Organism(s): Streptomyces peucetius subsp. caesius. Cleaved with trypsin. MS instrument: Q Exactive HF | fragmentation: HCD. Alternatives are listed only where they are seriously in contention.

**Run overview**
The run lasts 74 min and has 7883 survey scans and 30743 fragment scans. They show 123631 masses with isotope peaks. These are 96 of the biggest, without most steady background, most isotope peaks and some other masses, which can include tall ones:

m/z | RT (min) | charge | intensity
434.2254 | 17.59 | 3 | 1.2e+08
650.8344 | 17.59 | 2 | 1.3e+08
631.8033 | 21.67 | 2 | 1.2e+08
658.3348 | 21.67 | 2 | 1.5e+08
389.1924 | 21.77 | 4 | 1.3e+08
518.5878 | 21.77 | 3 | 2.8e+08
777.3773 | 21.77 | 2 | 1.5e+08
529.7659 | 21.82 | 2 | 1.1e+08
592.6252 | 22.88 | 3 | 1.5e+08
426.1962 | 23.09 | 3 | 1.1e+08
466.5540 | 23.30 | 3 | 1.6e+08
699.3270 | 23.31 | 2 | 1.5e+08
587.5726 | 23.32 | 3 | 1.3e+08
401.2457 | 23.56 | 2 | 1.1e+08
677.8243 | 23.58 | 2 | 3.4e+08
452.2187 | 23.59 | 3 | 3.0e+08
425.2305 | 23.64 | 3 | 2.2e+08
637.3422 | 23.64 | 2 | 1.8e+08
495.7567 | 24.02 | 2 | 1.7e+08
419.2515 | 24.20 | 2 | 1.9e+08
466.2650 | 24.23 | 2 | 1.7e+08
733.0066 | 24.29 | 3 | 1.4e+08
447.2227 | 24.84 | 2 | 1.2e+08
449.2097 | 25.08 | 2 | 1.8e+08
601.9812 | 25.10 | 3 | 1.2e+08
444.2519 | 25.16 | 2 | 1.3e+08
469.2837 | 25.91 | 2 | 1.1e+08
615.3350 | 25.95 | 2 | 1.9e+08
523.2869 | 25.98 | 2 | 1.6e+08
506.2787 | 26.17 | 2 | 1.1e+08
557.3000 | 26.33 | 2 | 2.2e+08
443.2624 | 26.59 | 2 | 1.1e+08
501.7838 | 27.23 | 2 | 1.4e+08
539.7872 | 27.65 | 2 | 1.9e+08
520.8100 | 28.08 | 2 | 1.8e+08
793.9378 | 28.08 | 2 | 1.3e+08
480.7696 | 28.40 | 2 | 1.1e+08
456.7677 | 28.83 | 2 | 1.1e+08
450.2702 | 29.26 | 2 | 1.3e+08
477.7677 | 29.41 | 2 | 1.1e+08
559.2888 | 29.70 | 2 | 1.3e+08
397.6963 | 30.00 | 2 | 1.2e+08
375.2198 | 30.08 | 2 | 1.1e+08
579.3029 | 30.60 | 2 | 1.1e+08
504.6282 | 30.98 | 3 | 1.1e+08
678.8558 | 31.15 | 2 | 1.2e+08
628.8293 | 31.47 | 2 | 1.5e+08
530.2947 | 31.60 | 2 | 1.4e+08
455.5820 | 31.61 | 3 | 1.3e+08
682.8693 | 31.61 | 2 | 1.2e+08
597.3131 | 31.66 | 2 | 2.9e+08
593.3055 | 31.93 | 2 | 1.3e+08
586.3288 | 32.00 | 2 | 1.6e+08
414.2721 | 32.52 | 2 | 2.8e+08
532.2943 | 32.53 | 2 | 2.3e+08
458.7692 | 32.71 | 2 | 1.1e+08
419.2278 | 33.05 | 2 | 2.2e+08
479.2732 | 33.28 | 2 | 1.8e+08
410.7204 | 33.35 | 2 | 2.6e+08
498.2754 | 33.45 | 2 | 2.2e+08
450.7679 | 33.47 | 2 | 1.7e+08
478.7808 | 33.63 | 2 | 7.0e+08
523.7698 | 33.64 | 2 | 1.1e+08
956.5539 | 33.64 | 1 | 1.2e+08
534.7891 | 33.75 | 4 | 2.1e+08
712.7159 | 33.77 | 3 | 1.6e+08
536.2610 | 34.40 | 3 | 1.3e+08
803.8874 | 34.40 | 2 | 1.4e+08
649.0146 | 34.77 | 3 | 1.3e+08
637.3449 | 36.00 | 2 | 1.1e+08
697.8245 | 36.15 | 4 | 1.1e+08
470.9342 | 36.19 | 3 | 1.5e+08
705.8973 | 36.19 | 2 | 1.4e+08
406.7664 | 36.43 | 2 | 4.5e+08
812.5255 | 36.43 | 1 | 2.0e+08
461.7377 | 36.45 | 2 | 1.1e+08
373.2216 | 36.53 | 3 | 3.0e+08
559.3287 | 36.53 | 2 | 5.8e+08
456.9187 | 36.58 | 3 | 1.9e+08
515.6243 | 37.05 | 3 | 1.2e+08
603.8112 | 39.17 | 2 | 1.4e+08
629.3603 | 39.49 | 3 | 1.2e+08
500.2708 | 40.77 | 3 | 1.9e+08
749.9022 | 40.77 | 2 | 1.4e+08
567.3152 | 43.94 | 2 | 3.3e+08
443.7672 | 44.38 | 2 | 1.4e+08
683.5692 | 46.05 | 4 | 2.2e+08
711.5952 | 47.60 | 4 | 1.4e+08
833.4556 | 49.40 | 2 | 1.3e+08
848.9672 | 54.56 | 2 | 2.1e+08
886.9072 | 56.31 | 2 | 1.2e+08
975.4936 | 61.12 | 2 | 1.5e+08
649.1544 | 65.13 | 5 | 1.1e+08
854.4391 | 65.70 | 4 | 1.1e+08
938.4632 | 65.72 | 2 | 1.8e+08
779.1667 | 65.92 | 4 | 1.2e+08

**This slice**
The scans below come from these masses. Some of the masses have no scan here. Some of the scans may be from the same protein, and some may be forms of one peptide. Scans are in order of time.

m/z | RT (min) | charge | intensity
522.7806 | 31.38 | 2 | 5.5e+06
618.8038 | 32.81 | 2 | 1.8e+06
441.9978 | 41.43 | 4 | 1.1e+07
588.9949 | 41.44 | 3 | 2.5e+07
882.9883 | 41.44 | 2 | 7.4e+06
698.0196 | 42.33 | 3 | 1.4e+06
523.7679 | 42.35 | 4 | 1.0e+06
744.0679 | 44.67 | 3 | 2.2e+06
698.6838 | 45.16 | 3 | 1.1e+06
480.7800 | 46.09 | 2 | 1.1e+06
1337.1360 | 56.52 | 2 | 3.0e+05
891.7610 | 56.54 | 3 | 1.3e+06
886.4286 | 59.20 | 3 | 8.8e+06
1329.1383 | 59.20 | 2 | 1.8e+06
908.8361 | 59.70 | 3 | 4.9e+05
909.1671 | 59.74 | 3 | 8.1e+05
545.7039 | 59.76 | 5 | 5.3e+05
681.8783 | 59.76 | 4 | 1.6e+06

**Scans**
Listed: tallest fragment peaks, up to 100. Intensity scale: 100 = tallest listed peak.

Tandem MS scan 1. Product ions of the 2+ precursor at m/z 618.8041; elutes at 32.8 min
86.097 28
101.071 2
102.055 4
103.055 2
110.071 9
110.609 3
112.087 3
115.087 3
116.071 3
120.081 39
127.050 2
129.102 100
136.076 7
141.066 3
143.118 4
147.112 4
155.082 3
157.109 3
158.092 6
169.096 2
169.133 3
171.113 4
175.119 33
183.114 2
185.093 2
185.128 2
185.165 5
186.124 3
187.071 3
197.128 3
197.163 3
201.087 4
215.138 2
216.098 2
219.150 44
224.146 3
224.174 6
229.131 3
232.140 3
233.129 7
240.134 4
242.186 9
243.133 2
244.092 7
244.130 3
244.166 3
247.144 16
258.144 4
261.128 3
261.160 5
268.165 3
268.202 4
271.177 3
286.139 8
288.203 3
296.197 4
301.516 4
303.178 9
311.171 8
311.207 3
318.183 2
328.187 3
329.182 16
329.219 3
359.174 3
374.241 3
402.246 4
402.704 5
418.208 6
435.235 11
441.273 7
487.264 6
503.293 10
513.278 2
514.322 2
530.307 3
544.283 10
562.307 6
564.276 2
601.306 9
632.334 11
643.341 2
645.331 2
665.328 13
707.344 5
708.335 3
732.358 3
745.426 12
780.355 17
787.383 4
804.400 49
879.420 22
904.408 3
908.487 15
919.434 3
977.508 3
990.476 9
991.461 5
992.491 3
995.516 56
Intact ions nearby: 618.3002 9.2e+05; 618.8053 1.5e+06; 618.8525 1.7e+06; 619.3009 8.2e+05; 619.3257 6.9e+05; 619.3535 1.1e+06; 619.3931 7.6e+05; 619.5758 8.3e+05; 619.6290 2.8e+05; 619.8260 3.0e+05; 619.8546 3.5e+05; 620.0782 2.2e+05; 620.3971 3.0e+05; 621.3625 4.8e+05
Annotated peaks: 804.400 (y8), 219.150 (a2), 120.081 (imm F), 175.119 (y1), 247.144 (b2), 544.283 (y6), 990.476 (y10), 286.139 (internal-VAD), 136.076 (imm Y), 158.092 (y1-NH3), 487.264 (y5), 707.344 (y7), 402.704 (y8++), 787.383 (y8-NH3), 157.109 (y1-H2O), 919.434 (y9), 229.131 (b2-H2O), 112.087 (imm R-NH3), 318.183 (b3), 216.098 (internal-AGS)
Top candidate: FVADPYGPAGSR
ID confidence: secure, 99%
From: a variant or close relative of Non-ribosomal peptide synthase/polyketide synthase (OGH68_27505, A0ABY6ICW0)
Apparently also in the isolation window: LKSYLESQLR/2 at m/z 618.85, with 242.186 (b2), 288.203 (y2), 329.219 (b3), 503.293 (y4), 632.334 (y5), 745.426 (y6), 908.487 (y7), 995.516 (y8)

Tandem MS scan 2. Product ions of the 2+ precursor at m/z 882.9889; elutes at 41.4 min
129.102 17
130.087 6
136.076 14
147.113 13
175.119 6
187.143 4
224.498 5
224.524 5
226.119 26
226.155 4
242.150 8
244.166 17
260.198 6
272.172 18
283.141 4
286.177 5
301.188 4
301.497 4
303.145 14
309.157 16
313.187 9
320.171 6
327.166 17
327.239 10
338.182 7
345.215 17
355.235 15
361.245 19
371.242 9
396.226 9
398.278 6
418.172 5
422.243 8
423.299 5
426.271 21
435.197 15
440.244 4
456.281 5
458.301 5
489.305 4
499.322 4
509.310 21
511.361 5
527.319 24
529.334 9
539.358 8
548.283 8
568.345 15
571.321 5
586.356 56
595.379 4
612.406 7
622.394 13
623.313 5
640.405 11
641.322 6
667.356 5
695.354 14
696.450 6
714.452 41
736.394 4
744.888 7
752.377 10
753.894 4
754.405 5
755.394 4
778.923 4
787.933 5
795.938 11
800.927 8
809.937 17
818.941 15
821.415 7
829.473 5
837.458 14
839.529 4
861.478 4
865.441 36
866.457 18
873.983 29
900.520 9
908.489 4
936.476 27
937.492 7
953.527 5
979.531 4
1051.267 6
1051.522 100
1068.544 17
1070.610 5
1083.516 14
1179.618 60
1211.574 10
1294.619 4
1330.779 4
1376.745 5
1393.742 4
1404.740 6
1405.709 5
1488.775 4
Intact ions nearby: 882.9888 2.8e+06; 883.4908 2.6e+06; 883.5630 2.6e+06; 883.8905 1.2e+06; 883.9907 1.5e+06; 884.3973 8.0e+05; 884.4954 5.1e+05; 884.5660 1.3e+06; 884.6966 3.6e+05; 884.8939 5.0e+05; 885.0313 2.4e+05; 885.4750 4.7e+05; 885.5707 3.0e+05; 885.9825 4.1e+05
Annotated peaks: 1051.522 (b9), 1179.618 (b10), 586.356 (y5), 714.452 (y6), 865.441 (b7), 873.983 (p-H2O++), 226.119 (internal-PQ), 361.245 (y3), 809.937 (b14++), 129.102 (y1-H2O), 327.166 (internal-PQT), 309.157 (internal-PQT-H2O), 568.345 (y5-H2O), 435.197 (b3), 837.458 (a7), 303.145 (b2-NH3), 136.076 (imm Y), 695.354 (b5), 147.113 (y1), 752.377 (b6), 900.520 (y8), 800.927 (b14-H2O++), 548.283 (b4), 242.150 (internal-GIA), 744.888 (b13-NH3++), 1404.740 (b12), 696.450 (y6-H2O), 320.171 (b2), 130.087 (y1-NH3), 260.198 (y2), 667.356 (a5), 418.172 (b3-NH3), 829.473 (y7), 1070.610 (y10), 1330.779 (y12), 489.305 (y4), 226.155 (internal-KP), 1488.775 (b13-NH3)
Top candidate: YRDLFGIADKPQTIK
ID confidence: secure, 99%
Apparently also in the isolation window: ASYSM[+15.9949]QFDSYAEVPR/2 at m/z 883.89, with 175.119 (y1), 272.172 (y2), 371.242 (y3), 571.321 (y5), 821.415 (y7), 1083.516 (y9), 1211.574 (y10)

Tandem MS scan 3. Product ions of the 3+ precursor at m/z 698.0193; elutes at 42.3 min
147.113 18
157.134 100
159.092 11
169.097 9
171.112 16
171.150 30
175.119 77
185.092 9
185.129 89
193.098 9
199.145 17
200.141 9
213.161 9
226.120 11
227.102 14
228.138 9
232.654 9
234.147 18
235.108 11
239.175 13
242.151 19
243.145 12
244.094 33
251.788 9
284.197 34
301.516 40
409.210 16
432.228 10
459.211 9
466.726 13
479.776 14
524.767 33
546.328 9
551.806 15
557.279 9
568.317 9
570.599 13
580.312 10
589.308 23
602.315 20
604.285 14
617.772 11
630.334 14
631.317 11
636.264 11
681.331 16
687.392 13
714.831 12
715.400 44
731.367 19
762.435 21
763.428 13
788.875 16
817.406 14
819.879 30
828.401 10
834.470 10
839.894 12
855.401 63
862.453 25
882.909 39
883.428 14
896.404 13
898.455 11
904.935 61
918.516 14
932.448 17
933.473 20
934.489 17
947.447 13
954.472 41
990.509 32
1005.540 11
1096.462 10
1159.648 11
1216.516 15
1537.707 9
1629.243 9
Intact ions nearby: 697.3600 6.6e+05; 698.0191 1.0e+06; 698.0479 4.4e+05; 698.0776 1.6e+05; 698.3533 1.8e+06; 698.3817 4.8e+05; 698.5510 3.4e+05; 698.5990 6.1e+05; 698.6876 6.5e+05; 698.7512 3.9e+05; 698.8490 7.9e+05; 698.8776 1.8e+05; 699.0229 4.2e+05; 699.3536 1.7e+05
Annotated peaks: 157.134 (a2), 185.129 (b2), 175.119 (y1), 855.401 (y13++), 904.935 (y14++), 954.472 (y15++), 284.197 (b3), 819.879 (y12++), 171.150 (internal-VV-CO), 589.308 (y4), 199.145 (internal-VV), 932.448 (y7), 409.210 (y6++), 681.331 (y10++), 171.112 (internal-VA), 1216.516 (y9-NH3), 817.406 (y6), 466.726 (y7++), 243.145 (internal-NK), 235.108 (internal-AY), 159.092 (imm W), 213.161 (internal-IV)
Top candidate: AIVVAYNKWDDLDEERR
ID confidence: secure, 99%

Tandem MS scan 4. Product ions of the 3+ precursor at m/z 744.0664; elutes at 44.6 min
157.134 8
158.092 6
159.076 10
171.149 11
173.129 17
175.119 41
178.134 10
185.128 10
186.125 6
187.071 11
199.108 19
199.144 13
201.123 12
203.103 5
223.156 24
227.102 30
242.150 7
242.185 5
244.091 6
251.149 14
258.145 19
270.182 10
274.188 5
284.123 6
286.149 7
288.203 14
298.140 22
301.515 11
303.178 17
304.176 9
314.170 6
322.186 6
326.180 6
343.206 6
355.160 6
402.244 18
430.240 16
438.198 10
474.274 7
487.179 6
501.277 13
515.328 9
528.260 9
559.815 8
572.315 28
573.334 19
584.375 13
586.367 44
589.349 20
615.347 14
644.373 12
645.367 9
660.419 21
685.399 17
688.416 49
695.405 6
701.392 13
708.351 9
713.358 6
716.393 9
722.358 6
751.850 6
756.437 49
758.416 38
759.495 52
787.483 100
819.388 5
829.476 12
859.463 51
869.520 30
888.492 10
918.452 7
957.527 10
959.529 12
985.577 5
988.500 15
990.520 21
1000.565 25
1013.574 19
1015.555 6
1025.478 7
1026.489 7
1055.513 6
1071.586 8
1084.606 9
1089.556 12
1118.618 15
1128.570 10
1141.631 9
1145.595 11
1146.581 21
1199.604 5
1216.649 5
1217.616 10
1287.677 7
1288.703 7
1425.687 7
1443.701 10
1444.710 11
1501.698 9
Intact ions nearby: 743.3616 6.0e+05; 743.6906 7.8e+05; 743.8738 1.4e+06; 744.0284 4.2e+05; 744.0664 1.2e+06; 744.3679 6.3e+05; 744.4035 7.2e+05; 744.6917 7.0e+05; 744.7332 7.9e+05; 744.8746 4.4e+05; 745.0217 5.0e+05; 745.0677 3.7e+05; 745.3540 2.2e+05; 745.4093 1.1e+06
Annotated peaks: 787.483 (b7), 859.463 (y8), 688.416 (b6), 586.367 (y5), 175.119 (y1), 758.416 (y7), 227.102 (internal-PE), 572.315 (b5-NH3), 298.140 (internal-PEA), 660.419 (a6), 1146.581 (y11), 589.349 (b5), 1013.574 (b9), 199.108 (internal-PE-CO), 402.244 (y3), 303.178 (y2), 430.240 (y8++), 988.500 (y9), 199.144 (internal-VV), 701.392 (y6), 1089.556 (y10), 187.071 (internal-DA), 171.149 (internal-VV-CO), 1444.710 (y14 isotope), 159.076 (internal-GT), 1217.616 (y12), 185.128 (internal-AL), 1128.570 (y11-H2O), 1443.701 (y14), 270.182 (internal-LVG), 1084.606 (b10), 515.328 (y4), 1141.631 (b11), 157.134 (internal-AL-CO), 1425.687 (y14-H2O), 286.149 (y2-NH3), 158.092 (y1-NH3), 355.160 (internal-PEAG), 722.358 (y14++), 244.091 (internal-GDA), 713.358 (y14-H2O++), 1199.604 (y12-H2O), 985.577 (a9)
Top candidate: RLVGYVVPEAGTETGDALVQR
ID confidence: secure, 99%

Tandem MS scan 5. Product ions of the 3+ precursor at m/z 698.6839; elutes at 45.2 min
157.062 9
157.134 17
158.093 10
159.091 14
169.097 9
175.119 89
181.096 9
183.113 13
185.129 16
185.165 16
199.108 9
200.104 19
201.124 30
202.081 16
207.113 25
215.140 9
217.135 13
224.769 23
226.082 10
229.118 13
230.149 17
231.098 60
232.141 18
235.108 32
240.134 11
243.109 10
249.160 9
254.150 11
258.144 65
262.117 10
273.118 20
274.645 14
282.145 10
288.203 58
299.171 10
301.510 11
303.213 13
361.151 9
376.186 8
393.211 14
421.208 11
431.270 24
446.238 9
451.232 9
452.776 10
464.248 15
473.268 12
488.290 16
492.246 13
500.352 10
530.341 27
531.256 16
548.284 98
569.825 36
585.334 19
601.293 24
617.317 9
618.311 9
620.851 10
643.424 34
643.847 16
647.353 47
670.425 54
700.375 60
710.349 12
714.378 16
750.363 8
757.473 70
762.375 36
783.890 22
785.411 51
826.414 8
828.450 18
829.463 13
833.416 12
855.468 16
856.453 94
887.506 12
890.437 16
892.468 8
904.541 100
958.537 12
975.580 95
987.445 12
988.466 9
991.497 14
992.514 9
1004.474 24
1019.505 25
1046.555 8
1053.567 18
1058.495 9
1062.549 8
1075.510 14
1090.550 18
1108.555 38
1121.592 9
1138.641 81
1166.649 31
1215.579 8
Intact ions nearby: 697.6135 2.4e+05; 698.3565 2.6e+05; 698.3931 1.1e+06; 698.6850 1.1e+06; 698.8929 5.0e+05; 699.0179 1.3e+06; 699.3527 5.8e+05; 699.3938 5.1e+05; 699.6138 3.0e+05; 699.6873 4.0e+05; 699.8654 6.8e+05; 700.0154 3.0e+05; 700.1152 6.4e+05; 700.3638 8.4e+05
Annotated peaks: 548.284 (y4), 856.453 (b8), 175.119 (y1), 785.411 (b7), 647.353 (y5), 762.375 (y6), 1019.505 (b9), 601.293 (b5), 1004.474 (y8), 1090.550 (b10), 714.378 (b6), 531.256 (y4-NH3), 890.437 (y7), 1075.510 (y9), 393.211 (b7++), 274.645 (y4++), 987.445 (y8-NH3), 158.093 (y1-NH3), 1058.495 (y9-NH3), 451.232 (y3)
Top candidate: VRETDLAAYANQDVPFER
ID confidence: secure, 99%
From: Non-ribosomal peptide synthase/polyketide synthase (OGH68_27505, A0ABY6ICW0)
Apparently also in the isolation window: SGIYAFNLVQKR/2 at m/z 698.39, with 258.144 (b3), 303.213 (y2), 421.208 (b4), 431.270 (y3), 492.246 (b5), 530.341 (y4), 643.424 (y5), 757.473 (y6), 904.541 (y7), 1138.641 (y9)

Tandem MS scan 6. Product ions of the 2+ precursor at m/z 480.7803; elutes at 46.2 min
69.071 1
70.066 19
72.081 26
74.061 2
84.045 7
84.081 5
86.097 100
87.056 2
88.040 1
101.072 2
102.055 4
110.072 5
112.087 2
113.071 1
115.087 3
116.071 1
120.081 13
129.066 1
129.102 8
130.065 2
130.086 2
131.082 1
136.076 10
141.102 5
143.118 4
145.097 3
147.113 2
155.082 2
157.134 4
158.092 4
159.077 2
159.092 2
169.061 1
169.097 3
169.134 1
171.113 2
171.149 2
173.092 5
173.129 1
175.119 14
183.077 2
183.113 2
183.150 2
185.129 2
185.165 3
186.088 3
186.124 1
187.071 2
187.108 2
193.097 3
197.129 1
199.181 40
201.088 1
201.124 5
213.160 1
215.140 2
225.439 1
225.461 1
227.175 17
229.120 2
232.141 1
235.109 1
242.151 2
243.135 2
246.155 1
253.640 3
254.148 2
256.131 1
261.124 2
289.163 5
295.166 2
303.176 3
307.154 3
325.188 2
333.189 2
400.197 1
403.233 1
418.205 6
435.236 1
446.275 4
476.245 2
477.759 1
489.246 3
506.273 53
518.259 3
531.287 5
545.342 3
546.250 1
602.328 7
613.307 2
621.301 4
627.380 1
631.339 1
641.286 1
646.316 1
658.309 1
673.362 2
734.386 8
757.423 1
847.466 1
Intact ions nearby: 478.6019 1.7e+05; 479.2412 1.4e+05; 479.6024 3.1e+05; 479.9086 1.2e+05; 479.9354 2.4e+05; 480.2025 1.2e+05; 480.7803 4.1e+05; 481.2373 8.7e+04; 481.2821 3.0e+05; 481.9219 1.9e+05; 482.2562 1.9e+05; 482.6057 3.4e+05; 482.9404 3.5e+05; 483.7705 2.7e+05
Annotated peaks: 86.097 (imm L/I), 506.273 (y4), 199.181 (a2), 70.066 (imm P), 227.175 (b2), 175.119 (y1), 136.076 (imm Y), 734.386 (y6), 201.124 (internal-LD-CO), 621.301 (y5), 158.092 (y1-NH3), 253.640 (y4++), 489.246 (y4-NH3), 112.087 (imm R-NH3), 229.120 (internal-LD), 261.124 (internal-PY), 847.466 (y7), 235.109 (internal-YA), 88.040 (imm D), 246.155 (y2)
Top candidate: LLLDPYAR
ID confidence: secure, 99%
From: Glycogen debranching protein GlgX (glgX, A0ABY6IGZ3)

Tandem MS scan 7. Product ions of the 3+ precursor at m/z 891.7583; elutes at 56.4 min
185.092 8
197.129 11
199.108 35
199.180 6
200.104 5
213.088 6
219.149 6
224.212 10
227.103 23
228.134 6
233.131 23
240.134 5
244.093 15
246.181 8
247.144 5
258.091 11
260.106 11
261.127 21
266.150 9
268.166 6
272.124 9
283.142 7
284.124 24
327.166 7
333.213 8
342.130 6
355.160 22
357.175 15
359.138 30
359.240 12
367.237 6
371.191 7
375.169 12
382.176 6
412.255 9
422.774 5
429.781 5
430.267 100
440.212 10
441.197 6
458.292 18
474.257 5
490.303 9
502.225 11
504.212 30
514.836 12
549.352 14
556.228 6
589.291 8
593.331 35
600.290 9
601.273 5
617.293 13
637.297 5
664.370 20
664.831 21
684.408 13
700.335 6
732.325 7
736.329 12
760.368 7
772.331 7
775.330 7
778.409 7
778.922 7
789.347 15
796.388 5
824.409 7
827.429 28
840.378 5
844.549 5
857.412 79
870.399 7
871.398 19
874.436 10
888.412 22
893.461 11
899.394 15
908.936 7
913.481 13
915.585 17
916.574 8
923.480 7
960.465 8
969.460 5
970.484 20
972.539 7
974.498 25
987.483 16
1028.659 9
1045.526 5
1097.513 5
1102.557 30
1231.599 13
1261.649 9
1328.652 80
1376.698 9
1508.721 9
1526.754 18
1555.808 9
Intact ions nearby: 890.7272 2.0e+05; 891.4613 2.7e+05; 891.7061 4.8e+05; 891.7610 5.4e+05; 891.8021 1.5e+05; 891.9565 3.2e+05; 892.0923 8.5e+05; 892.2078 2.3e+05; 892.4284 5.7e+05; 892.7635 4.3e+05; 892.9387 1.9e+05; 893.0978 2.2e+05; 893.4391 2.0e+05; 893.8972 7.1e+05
Annotated peaks: 430.267 (y4), 1328.652 (y12), 199.108 (internal-PT), 593.331 (y5), 504.212 (b4), 1102.557 (y10), 359.138 (internal-C[+57.0215]PT), 827.429 (y7), 974.498 (y8), 284.124 (internal-PEG), 233.131 (a2), 227.103 (internal-PE), 888.412 (b8), 355.160 (internal-PEGA), 261.127 (b2), 664.831 (y12++), 664.370 (y6), 1526.754 (y14), 987.483 (b9), 789.347 (b7), 357.175 (internal-LNE), 244.093 (internal-NE), 1231.599 (y11), 617.293 (b5), 375.169 (b3), 260.106 (internal-VC[+57.0215]), 197.129 (b2-CH4SO), 258.091 (internal-C[+57.0215]P), 440.212 (b4-CH4SO), 272.124 (internal-DGV), 412.255 (y4-H2O), 246.181 (y2), 185.092 (internal-PS), 333.213 (y3), 824.409 (b8-CH4SO), 923.480 (b9-CH4SO), 732.325 (b6), 371.191 (internal-DGVV), 870.399 (b8-H2O), 382.176 (internal-AFY), 228.134 (internal-LN), 969.460 (b9-H2O), 1045.526 (y9)
Top candidate: M[+15.9949]LNEIDGVVC[+57.0215]PTPEGAFYAYPSVK
ID confidence: secure, 99%

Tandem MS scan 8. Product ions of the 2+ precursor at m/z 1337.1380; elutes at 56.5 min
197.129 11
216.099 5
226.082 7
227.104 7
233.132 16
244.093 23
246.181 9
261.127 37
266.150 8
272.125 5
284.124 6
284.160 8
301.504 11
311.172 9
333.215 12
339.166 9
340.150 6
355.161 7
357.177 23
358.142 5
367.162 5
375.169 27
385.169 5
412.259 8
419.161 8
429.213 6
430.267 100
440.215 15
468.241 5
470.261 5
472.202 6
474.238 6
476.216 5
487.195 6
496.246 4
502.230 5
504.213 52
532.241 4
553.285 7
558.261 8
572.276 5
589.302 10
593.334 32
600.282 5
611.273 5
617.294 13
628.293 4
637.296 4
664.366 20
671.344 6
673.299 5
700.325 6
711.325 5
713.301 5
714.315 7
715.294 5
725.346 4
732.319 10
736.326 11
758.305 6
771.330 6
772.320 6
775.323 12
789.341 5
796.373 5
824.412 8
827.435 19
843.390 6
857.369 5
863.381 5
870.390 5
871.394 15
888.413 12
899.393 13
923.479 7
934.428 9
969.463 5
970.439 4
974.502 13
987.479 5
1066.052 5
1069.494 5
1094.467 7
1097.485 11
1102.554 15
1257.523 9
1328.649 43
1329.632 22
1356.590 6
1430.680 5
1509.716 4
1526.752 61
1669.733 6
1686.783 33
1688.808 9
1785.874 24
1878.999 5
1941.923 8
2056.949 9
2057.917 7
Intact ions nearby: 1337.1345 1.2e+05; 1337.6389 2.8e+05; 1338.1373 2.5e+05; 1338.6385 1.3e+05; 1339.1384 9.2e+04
The same neutral mass as scan 7, in a different charge state and at about the same time. The peaks in common include scan 7's y4, y5, y6, y7, y8, y10, y12 and y14.
Annotated peaks: 430.267 (y4), 1526.752 (y14), 504.213 (b4), 1328.649 (y12), 261.127 (b2), 1686.783 (y15), 593.334 (y5), 375.169 (b3), 1785.874 (y16), 357.177 (internal-LNE), 244.093 (internal-NE), 664.366 (y6), 827.435 (y7), 233.132 (a2), 871.394 (b8-NH3), 440.215 (b4-CH4SO), 1102.554 (y10), 974.502 (y8), 617.294 (b5), 888.413 (b8), 333.215 (y3), 197.129 (b2-CH4SO), 589.302 (a5), 732.319 (b6), 246.181 (y2), 2056.949 (y19), 339.166 (internal-LNE-H2O), 311.172 (b3-CH4SO), 824.412 (b8-CH4SO), 1941.923 (y18), 412.259 (y4-H2O), 266.150 (internal-PSV-H2O), 284.160 (internal-PSV), 355.161 (internal-PEGA), 227.104 (internal-PE), 226.082 (internal-NE-H2O), 923.479 (b9-CH4SO), 714.315 (b6-H2O), 472.202 (internal-NEID), 284.124 (internal-PEG), 1669.733 (y15-NH3), 772.320 (b7-NH3), 771.330 (b7-H2O), 789.341 (b7), 272.125 (internal-DGV), 470.261 (internal-LNEI), 216.099 (internal-NE-CO), 358.142 (b3-NH3), 476.216 (a4), 502.230 (internal-PEGAF), 969.463 (b9-H2O), 385.169 (internal-TPEG), 715.294 (b6-NH3), 987.479 (b9), 870.390 (b8-H2O), 1509.716 (y14-NH3), 725.346 (b7-CH4SO), 970.439 (b9-NH3)
Top candidate: M[+15.9949]LNEIDGVVC[+57.0215]PTPEGAFYAYPSVK
ID confidence: secure, 99%

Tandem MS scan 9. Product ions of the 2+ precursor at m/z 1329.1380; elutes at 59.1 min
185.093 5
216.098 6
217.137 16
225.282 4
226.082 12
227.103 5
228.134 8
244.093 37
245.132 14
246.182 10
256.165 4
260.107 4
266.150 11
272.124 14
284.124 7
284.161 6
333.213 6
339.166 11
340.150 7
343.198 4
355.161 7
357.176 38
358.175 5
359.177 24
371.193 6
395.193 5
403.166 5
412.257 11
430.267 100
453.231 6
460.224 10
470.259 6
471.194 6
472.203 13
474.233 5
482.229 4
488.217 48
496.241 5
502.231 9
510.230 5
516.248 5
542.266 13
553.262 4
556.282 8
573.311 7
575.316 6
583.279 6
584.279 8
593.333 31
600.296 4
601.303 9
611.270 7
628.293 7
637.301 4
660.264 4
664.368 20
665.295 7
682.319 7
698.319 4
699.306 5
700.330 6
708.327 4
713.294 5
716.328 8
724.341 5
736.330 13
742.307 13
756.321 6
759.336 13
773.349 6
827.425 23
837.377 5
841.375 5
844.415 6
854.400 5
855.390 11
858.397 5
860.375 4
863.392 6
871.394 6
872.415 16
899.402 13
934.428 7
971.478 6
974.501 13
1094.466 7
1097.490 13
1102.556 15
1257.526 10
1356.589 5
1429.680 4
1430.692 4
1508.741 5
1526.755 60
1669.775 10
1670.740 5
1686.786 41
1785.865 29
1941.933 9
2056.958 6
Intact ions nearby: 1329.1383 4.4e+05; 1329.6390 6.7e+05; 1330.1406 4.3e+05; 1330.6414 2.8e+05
Against scan 7, the neutral mass is about 15.99 Da lighter. Recurring here: scan 7's y3, y4, y5, y6, y7, y8, y10 and y14. Shifted by that mass: that scan's b2 to 245.132, b3 to 359.177, b4 to 488.217, b5 to 601.303, b6 to 716.328.
Annotated peaks: 430.267 (y4), 1526.755 (y14), 488.217 (b4), 1686.786 (y15), 357.176 (internal-LNE), 244.093 (internal-NE), 593.333 (y5), 1785.865 (y16), 359.177 (b3), 827.425 (y7), 664.368 (y6), 872.415 (b8), 217.137 (a2), 1102.556 (y10), 272.124 (internal-DGV), 245.132 (b2), 472.203 (internal-NEID), 974.501 (y8), 226.082 (internal-NE-H2O), 855.390 (b8-NH3), 266.150 (internal-PSV-H2O), 412.257 (y4-H2O), 339.166 (internal-LNE-H2O), 460.224 (a4), 246.182 (y2), 1669.775 (y15-NH3), 601.303 (b5), 1941.933 (y18), 502.231 (internal-PEGAF), 228.134 (internal-LN), 716.328 (b6), 584.279 (b5-NH3), 665.295 (internal-PEGAFY), 573.311 (a5), 355.161 (internal-PEGA), 284.124 (internal-PEG), 773.349 (b7), 2056.958 (y19), 333.213 (y3), 216.098 (internal-NE-CO), 284.161 (internal-PSV), 470.259 (internal-LNEI), 971.478 (b9), 575.316 (y5-H2O), 471.194 (b4-NH3), 756.321 (b7-NH3), 371.193 (internal-DGVV), 185.093 (internal-PS), 227.103 (internal-PE), 1508.741 (y14-H2O), 854.400 (b8-H2O), 699.306 (b6-NH3), 256.165 (internal-GVV), 260.107 (internal-VC[+57.0215]), 553.262 (internal-PTPEGA), 698.319 (b6-H2O)
Top candidate: MLNEIDGVVC[+57.0215]PTPEGAFYAYPSVK
ID confidence: secure, 99%

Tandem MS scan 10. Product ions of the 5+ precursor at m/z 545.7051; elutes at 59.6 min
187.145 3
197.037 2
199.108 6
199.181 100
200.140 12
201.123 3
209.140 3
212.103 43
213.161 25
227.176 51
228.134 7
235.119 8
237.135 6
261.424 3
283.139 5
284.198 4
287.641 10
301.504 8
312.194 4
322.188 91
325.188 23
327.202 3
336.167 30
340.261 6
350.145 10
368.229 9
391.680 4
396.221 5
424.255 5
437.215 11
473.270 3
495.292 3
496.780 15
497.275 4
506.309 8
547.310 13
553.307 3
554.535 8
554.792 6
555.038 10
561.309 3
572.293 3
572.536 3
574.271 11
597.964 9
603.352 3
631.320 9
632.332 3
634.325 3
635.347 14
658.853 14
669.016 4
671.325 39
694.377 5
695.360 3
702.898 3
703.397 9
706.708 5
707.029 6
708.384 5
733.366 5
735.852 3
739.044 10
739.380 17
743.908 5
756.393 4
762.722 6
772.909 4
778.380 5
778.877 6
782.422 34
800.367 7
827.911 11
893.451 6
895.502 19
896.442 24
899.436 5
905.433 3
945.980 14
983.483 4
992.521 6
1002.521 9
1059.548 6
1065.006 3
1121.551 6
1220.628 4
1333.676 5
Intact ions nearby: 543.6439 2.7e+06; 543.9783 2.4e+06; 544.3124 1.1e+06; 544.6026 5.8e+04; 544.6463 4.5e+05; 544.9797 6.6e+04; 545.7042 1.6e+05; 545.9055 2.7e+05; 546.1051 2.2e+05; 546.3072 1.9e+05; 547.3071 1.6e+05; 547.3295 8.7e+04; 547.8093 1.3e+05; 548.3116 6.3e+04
Annotated peaks: 199.181 (a2), 322.188 (y2), 227.176 (b2), 212.103 (internal-PN), 671.325 (y5), 336.167 (y5++), 213.161 (internal-LV), 896.442 (y14++), 325.188 (internal-PNI), 739.380 (y18+++ isotope), 945.980 (y15++), 200.140 (internal-NI-CO), 827.911 (y13++), 574.271 (y4), 437.215 (y3), 287.641 (y4++), 350.145 (internal-PHD), 739.044 (y18+++), 1002.521 (y16++), 597.964 (y14+++), 235.119 (internal-PH), 800.367 (y6), 228.134 (internal-NI), 762.722 (y19+++), 340.261 (b3), 237.135 (internal-VH), 778.877 (y12++ isotope), 1059.548 (y17++), 899.436 (y7), 778.380 (y12++), 424.255 (internal-PNIV), 283.139 (internal-APN), 284.198 (internal-LVA), 391.680 (y6-H2O++), 327.202 (internal-NIV), 209.140 (internal-VH-CO)
Top candidate: LLLVAPNIVHVERELEVEPHDFR
ID confidence: secure, 99%

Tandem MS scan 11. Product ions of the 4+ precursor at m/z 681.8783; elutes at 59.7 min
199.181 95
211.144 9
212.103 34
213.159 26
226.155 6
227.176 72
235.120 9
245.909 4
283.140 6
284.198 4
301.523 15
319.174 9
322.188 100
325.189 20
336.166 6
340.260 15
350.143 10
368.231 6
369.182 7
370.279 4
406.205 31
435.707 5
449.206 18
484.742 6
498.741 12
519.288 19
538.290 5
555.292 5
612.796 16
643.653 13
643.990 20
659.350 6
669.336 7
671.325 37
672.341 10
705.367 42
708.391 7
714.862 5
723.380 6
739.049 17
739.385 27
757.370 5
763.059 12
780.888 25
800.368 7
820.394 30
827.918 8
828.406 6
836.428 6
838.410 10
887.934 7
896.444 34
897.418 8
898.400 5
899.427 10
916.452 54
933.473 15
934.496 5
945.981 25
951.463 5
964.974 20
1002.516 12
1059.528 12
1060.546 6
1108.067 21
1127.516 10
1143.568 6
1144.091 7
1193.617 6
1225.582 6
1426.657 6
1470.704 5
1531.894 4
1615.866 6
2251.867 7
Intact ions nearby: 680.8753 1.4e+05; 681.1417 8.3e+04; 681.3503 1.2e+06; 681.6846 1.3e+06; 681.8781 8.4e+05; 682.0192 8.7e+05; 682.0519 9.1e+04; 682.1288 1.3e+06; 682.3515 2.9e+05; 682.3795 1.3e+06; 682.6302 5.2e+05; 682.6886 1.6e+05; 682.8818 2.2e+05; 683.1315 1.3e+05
Same neutral mass as scan 10, in a different charge state and at about the same time. The peaks in common include that scan's y6, y7, y13++, y14++, y15++, y16++, y17++ and y18+++.
Annotated peaks: 322.188 (y2), 199.181 (a2), 227.176 (b2), 671.325 (y5), 212.103 (internal-PN), 896.444 (y14++), 739.385 (y18+++ isotope), 213.159 (internal-LV), 945.981 (y15++), 1108.067 (y18++), 325.189 (internal-PNI), 739.049 (y18+++), 340.260 (b3), 1002.516 (y16++), 1059.528 (y17++), 899.427 (y7), 235.120 (internal-PH), 827.918 (y13++), 887.934 (y14-NH3++), 800.368 (y6), 1143.568 (y19++), 336.166 (y5++), 283.140 (internal-APN), 284.198 (internal-LVA)
Top candidate: LLLVAPNIVHVERELEVEPHDFR
ID confidence: secure, 99%
Apparently also in the isolation window: LPGVDDREQVLDWLSGSR/3 at m/z 681.35, with 211.144 (b2), 319.174 (y3), 406.205 (y4), 519.288 (y5), 705.367 (y6), 820.394 (y7)

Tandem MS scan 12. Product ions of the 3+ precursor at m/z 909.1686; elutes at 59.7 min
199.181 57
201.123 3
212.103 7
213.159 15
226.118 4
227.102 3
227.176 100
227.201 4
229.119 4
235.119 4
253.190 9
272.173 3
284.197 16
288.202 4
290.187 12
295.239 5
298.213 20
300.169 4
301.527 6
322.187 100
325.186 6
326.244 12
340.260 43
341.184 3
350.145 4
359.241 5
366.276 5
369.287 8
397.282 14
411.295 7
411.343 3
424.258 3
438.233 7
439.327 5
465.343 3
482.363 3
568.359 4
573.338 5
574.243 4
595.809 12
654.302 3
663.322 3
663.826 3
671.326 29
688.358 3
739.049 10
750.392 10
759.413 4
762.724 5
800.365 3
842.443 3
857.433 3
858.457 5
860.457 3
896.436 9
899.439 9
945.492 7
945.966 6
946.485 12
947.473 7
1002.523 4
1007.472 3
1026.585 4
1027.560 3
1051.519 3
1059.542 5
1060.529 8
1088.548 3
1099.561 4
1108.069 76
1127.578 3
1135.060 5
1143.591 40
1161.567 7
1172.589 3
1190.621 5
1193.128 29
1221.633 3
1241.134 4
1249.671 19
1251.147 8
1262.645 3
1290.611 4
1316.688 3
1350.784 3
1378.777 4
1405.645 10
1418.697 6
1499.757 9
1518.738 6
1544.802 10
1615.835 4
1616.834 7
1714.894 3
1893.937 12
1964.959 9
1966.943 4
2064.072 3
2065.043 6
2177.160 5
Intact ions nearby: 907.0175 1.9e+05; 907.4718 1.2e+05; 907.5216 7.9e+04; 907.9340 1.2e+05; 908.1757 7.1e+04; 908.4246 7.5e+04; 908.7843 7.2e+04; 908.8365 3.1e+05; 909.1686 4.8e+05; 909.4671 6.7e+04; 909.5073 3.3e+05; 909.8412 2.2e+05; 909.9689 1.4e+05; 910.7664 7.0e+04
Annotated peaks: 227.176 (b2), 322.187 (y2), 1108.069 (y18++), 199.181 (a2), 340.260 (b3), 1143.591 (y19++), 671.326 (y5), 1193.128 (y20++), 1249.671 (y21++), 284.197 (internal-LVA), 213.159 (internal-LV), 397.282 (internal-LLVA), 326.244 (internal-LLV), 896.436 (y14++), 899.439 (y7), 212.103 (internal-PN), 945.966 (y15++), 325.186 (internal-PNI), 439.327 (b4), 1059.542 (y17++), 1135.060 (y19-NH3++), 1099.561 (y18-NH3++), 1002.523 (y16++), 235.119 (internal-PH), 229.119 (internal-VE), 350.145 (internal-PHD), 1241.134 (y21-NH3++), 800.365 (y6), 201.123 (internal-VE-CO), 424.258 (internal-PNIV), 654.302 (y5-NH3), 227.102 (internal-EP)
Top candidate: LLLVAPNIVHVERELEVEPHDFR selected as M+1
ID confidence: secure, 99%

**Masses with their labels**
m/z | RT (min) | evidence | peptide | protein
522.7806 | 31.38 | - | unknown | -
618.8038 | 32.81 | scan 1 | FVADPYGPAGSR | a variant or close relative of Non-ribosomal peptide synthase/polyketide synthase (A0ABY6ICW0)
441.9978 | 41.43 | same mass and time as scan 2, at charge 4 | YRDLFGIADKPQTIK | -
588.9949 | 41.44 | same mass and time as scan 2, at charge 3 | YRDLFGIADKPQTIK | -
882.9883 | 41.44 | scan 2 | YRDLFGIADKPQTIK | -
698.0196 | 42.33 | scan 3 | AIVVAYNKWDDLDEERR | -
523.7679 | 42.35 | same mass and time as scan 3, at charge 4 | AIVVAYNKWDDLDEERR | -
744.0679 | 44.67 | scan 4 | RLVGYVVPEAGTETGDALVQR | -
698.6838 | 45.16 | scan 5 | VRETDLAAYANQDVPFER | Non-ribosomal peptide synthase/polyketide synthase (A0ABY6ICW0)
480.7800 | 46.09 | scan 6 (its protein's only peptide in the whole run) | LLLDPYAR | glgX (rests on one peptide)
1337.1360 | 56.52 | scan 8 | M[+15.9949]LNEIDGVVC[+57.0215]PTPEGAFYAYPSVK | -
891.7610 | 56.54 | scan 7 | M[+15.9949]LNEIDGVVC[+57.0215]PTPEGAFYAYPSVK | -
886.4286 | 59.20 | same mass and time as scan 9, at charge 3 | MLNEIDGVVC[+57.0215]PTPEGAFYAYPSVK | -
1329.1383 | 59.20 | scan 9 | MLNEIDGVVC[+57.0215]PTPEGAFYAYPSVK | -
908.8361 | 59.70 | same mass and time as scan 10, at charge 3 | LLLVAPNIVHVERELEVEPHDFR | -
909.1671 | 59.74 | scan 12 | LLLVAPNIVHVERELEVEPHDFR selected as M+1 | -
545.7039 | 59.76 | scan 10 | LLLVAPNIVHVERELEVEPHDFR | -
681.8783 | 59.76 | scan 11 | LLLVAPNIVHVERELEVEPHDFR | -

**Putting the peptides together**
- Scans 1 and 5: 2 peptides of Non-ribosomal peptide synthase/polyketide synthase (OGH68_27505, A0ABY6ICW0) or of its close relatives.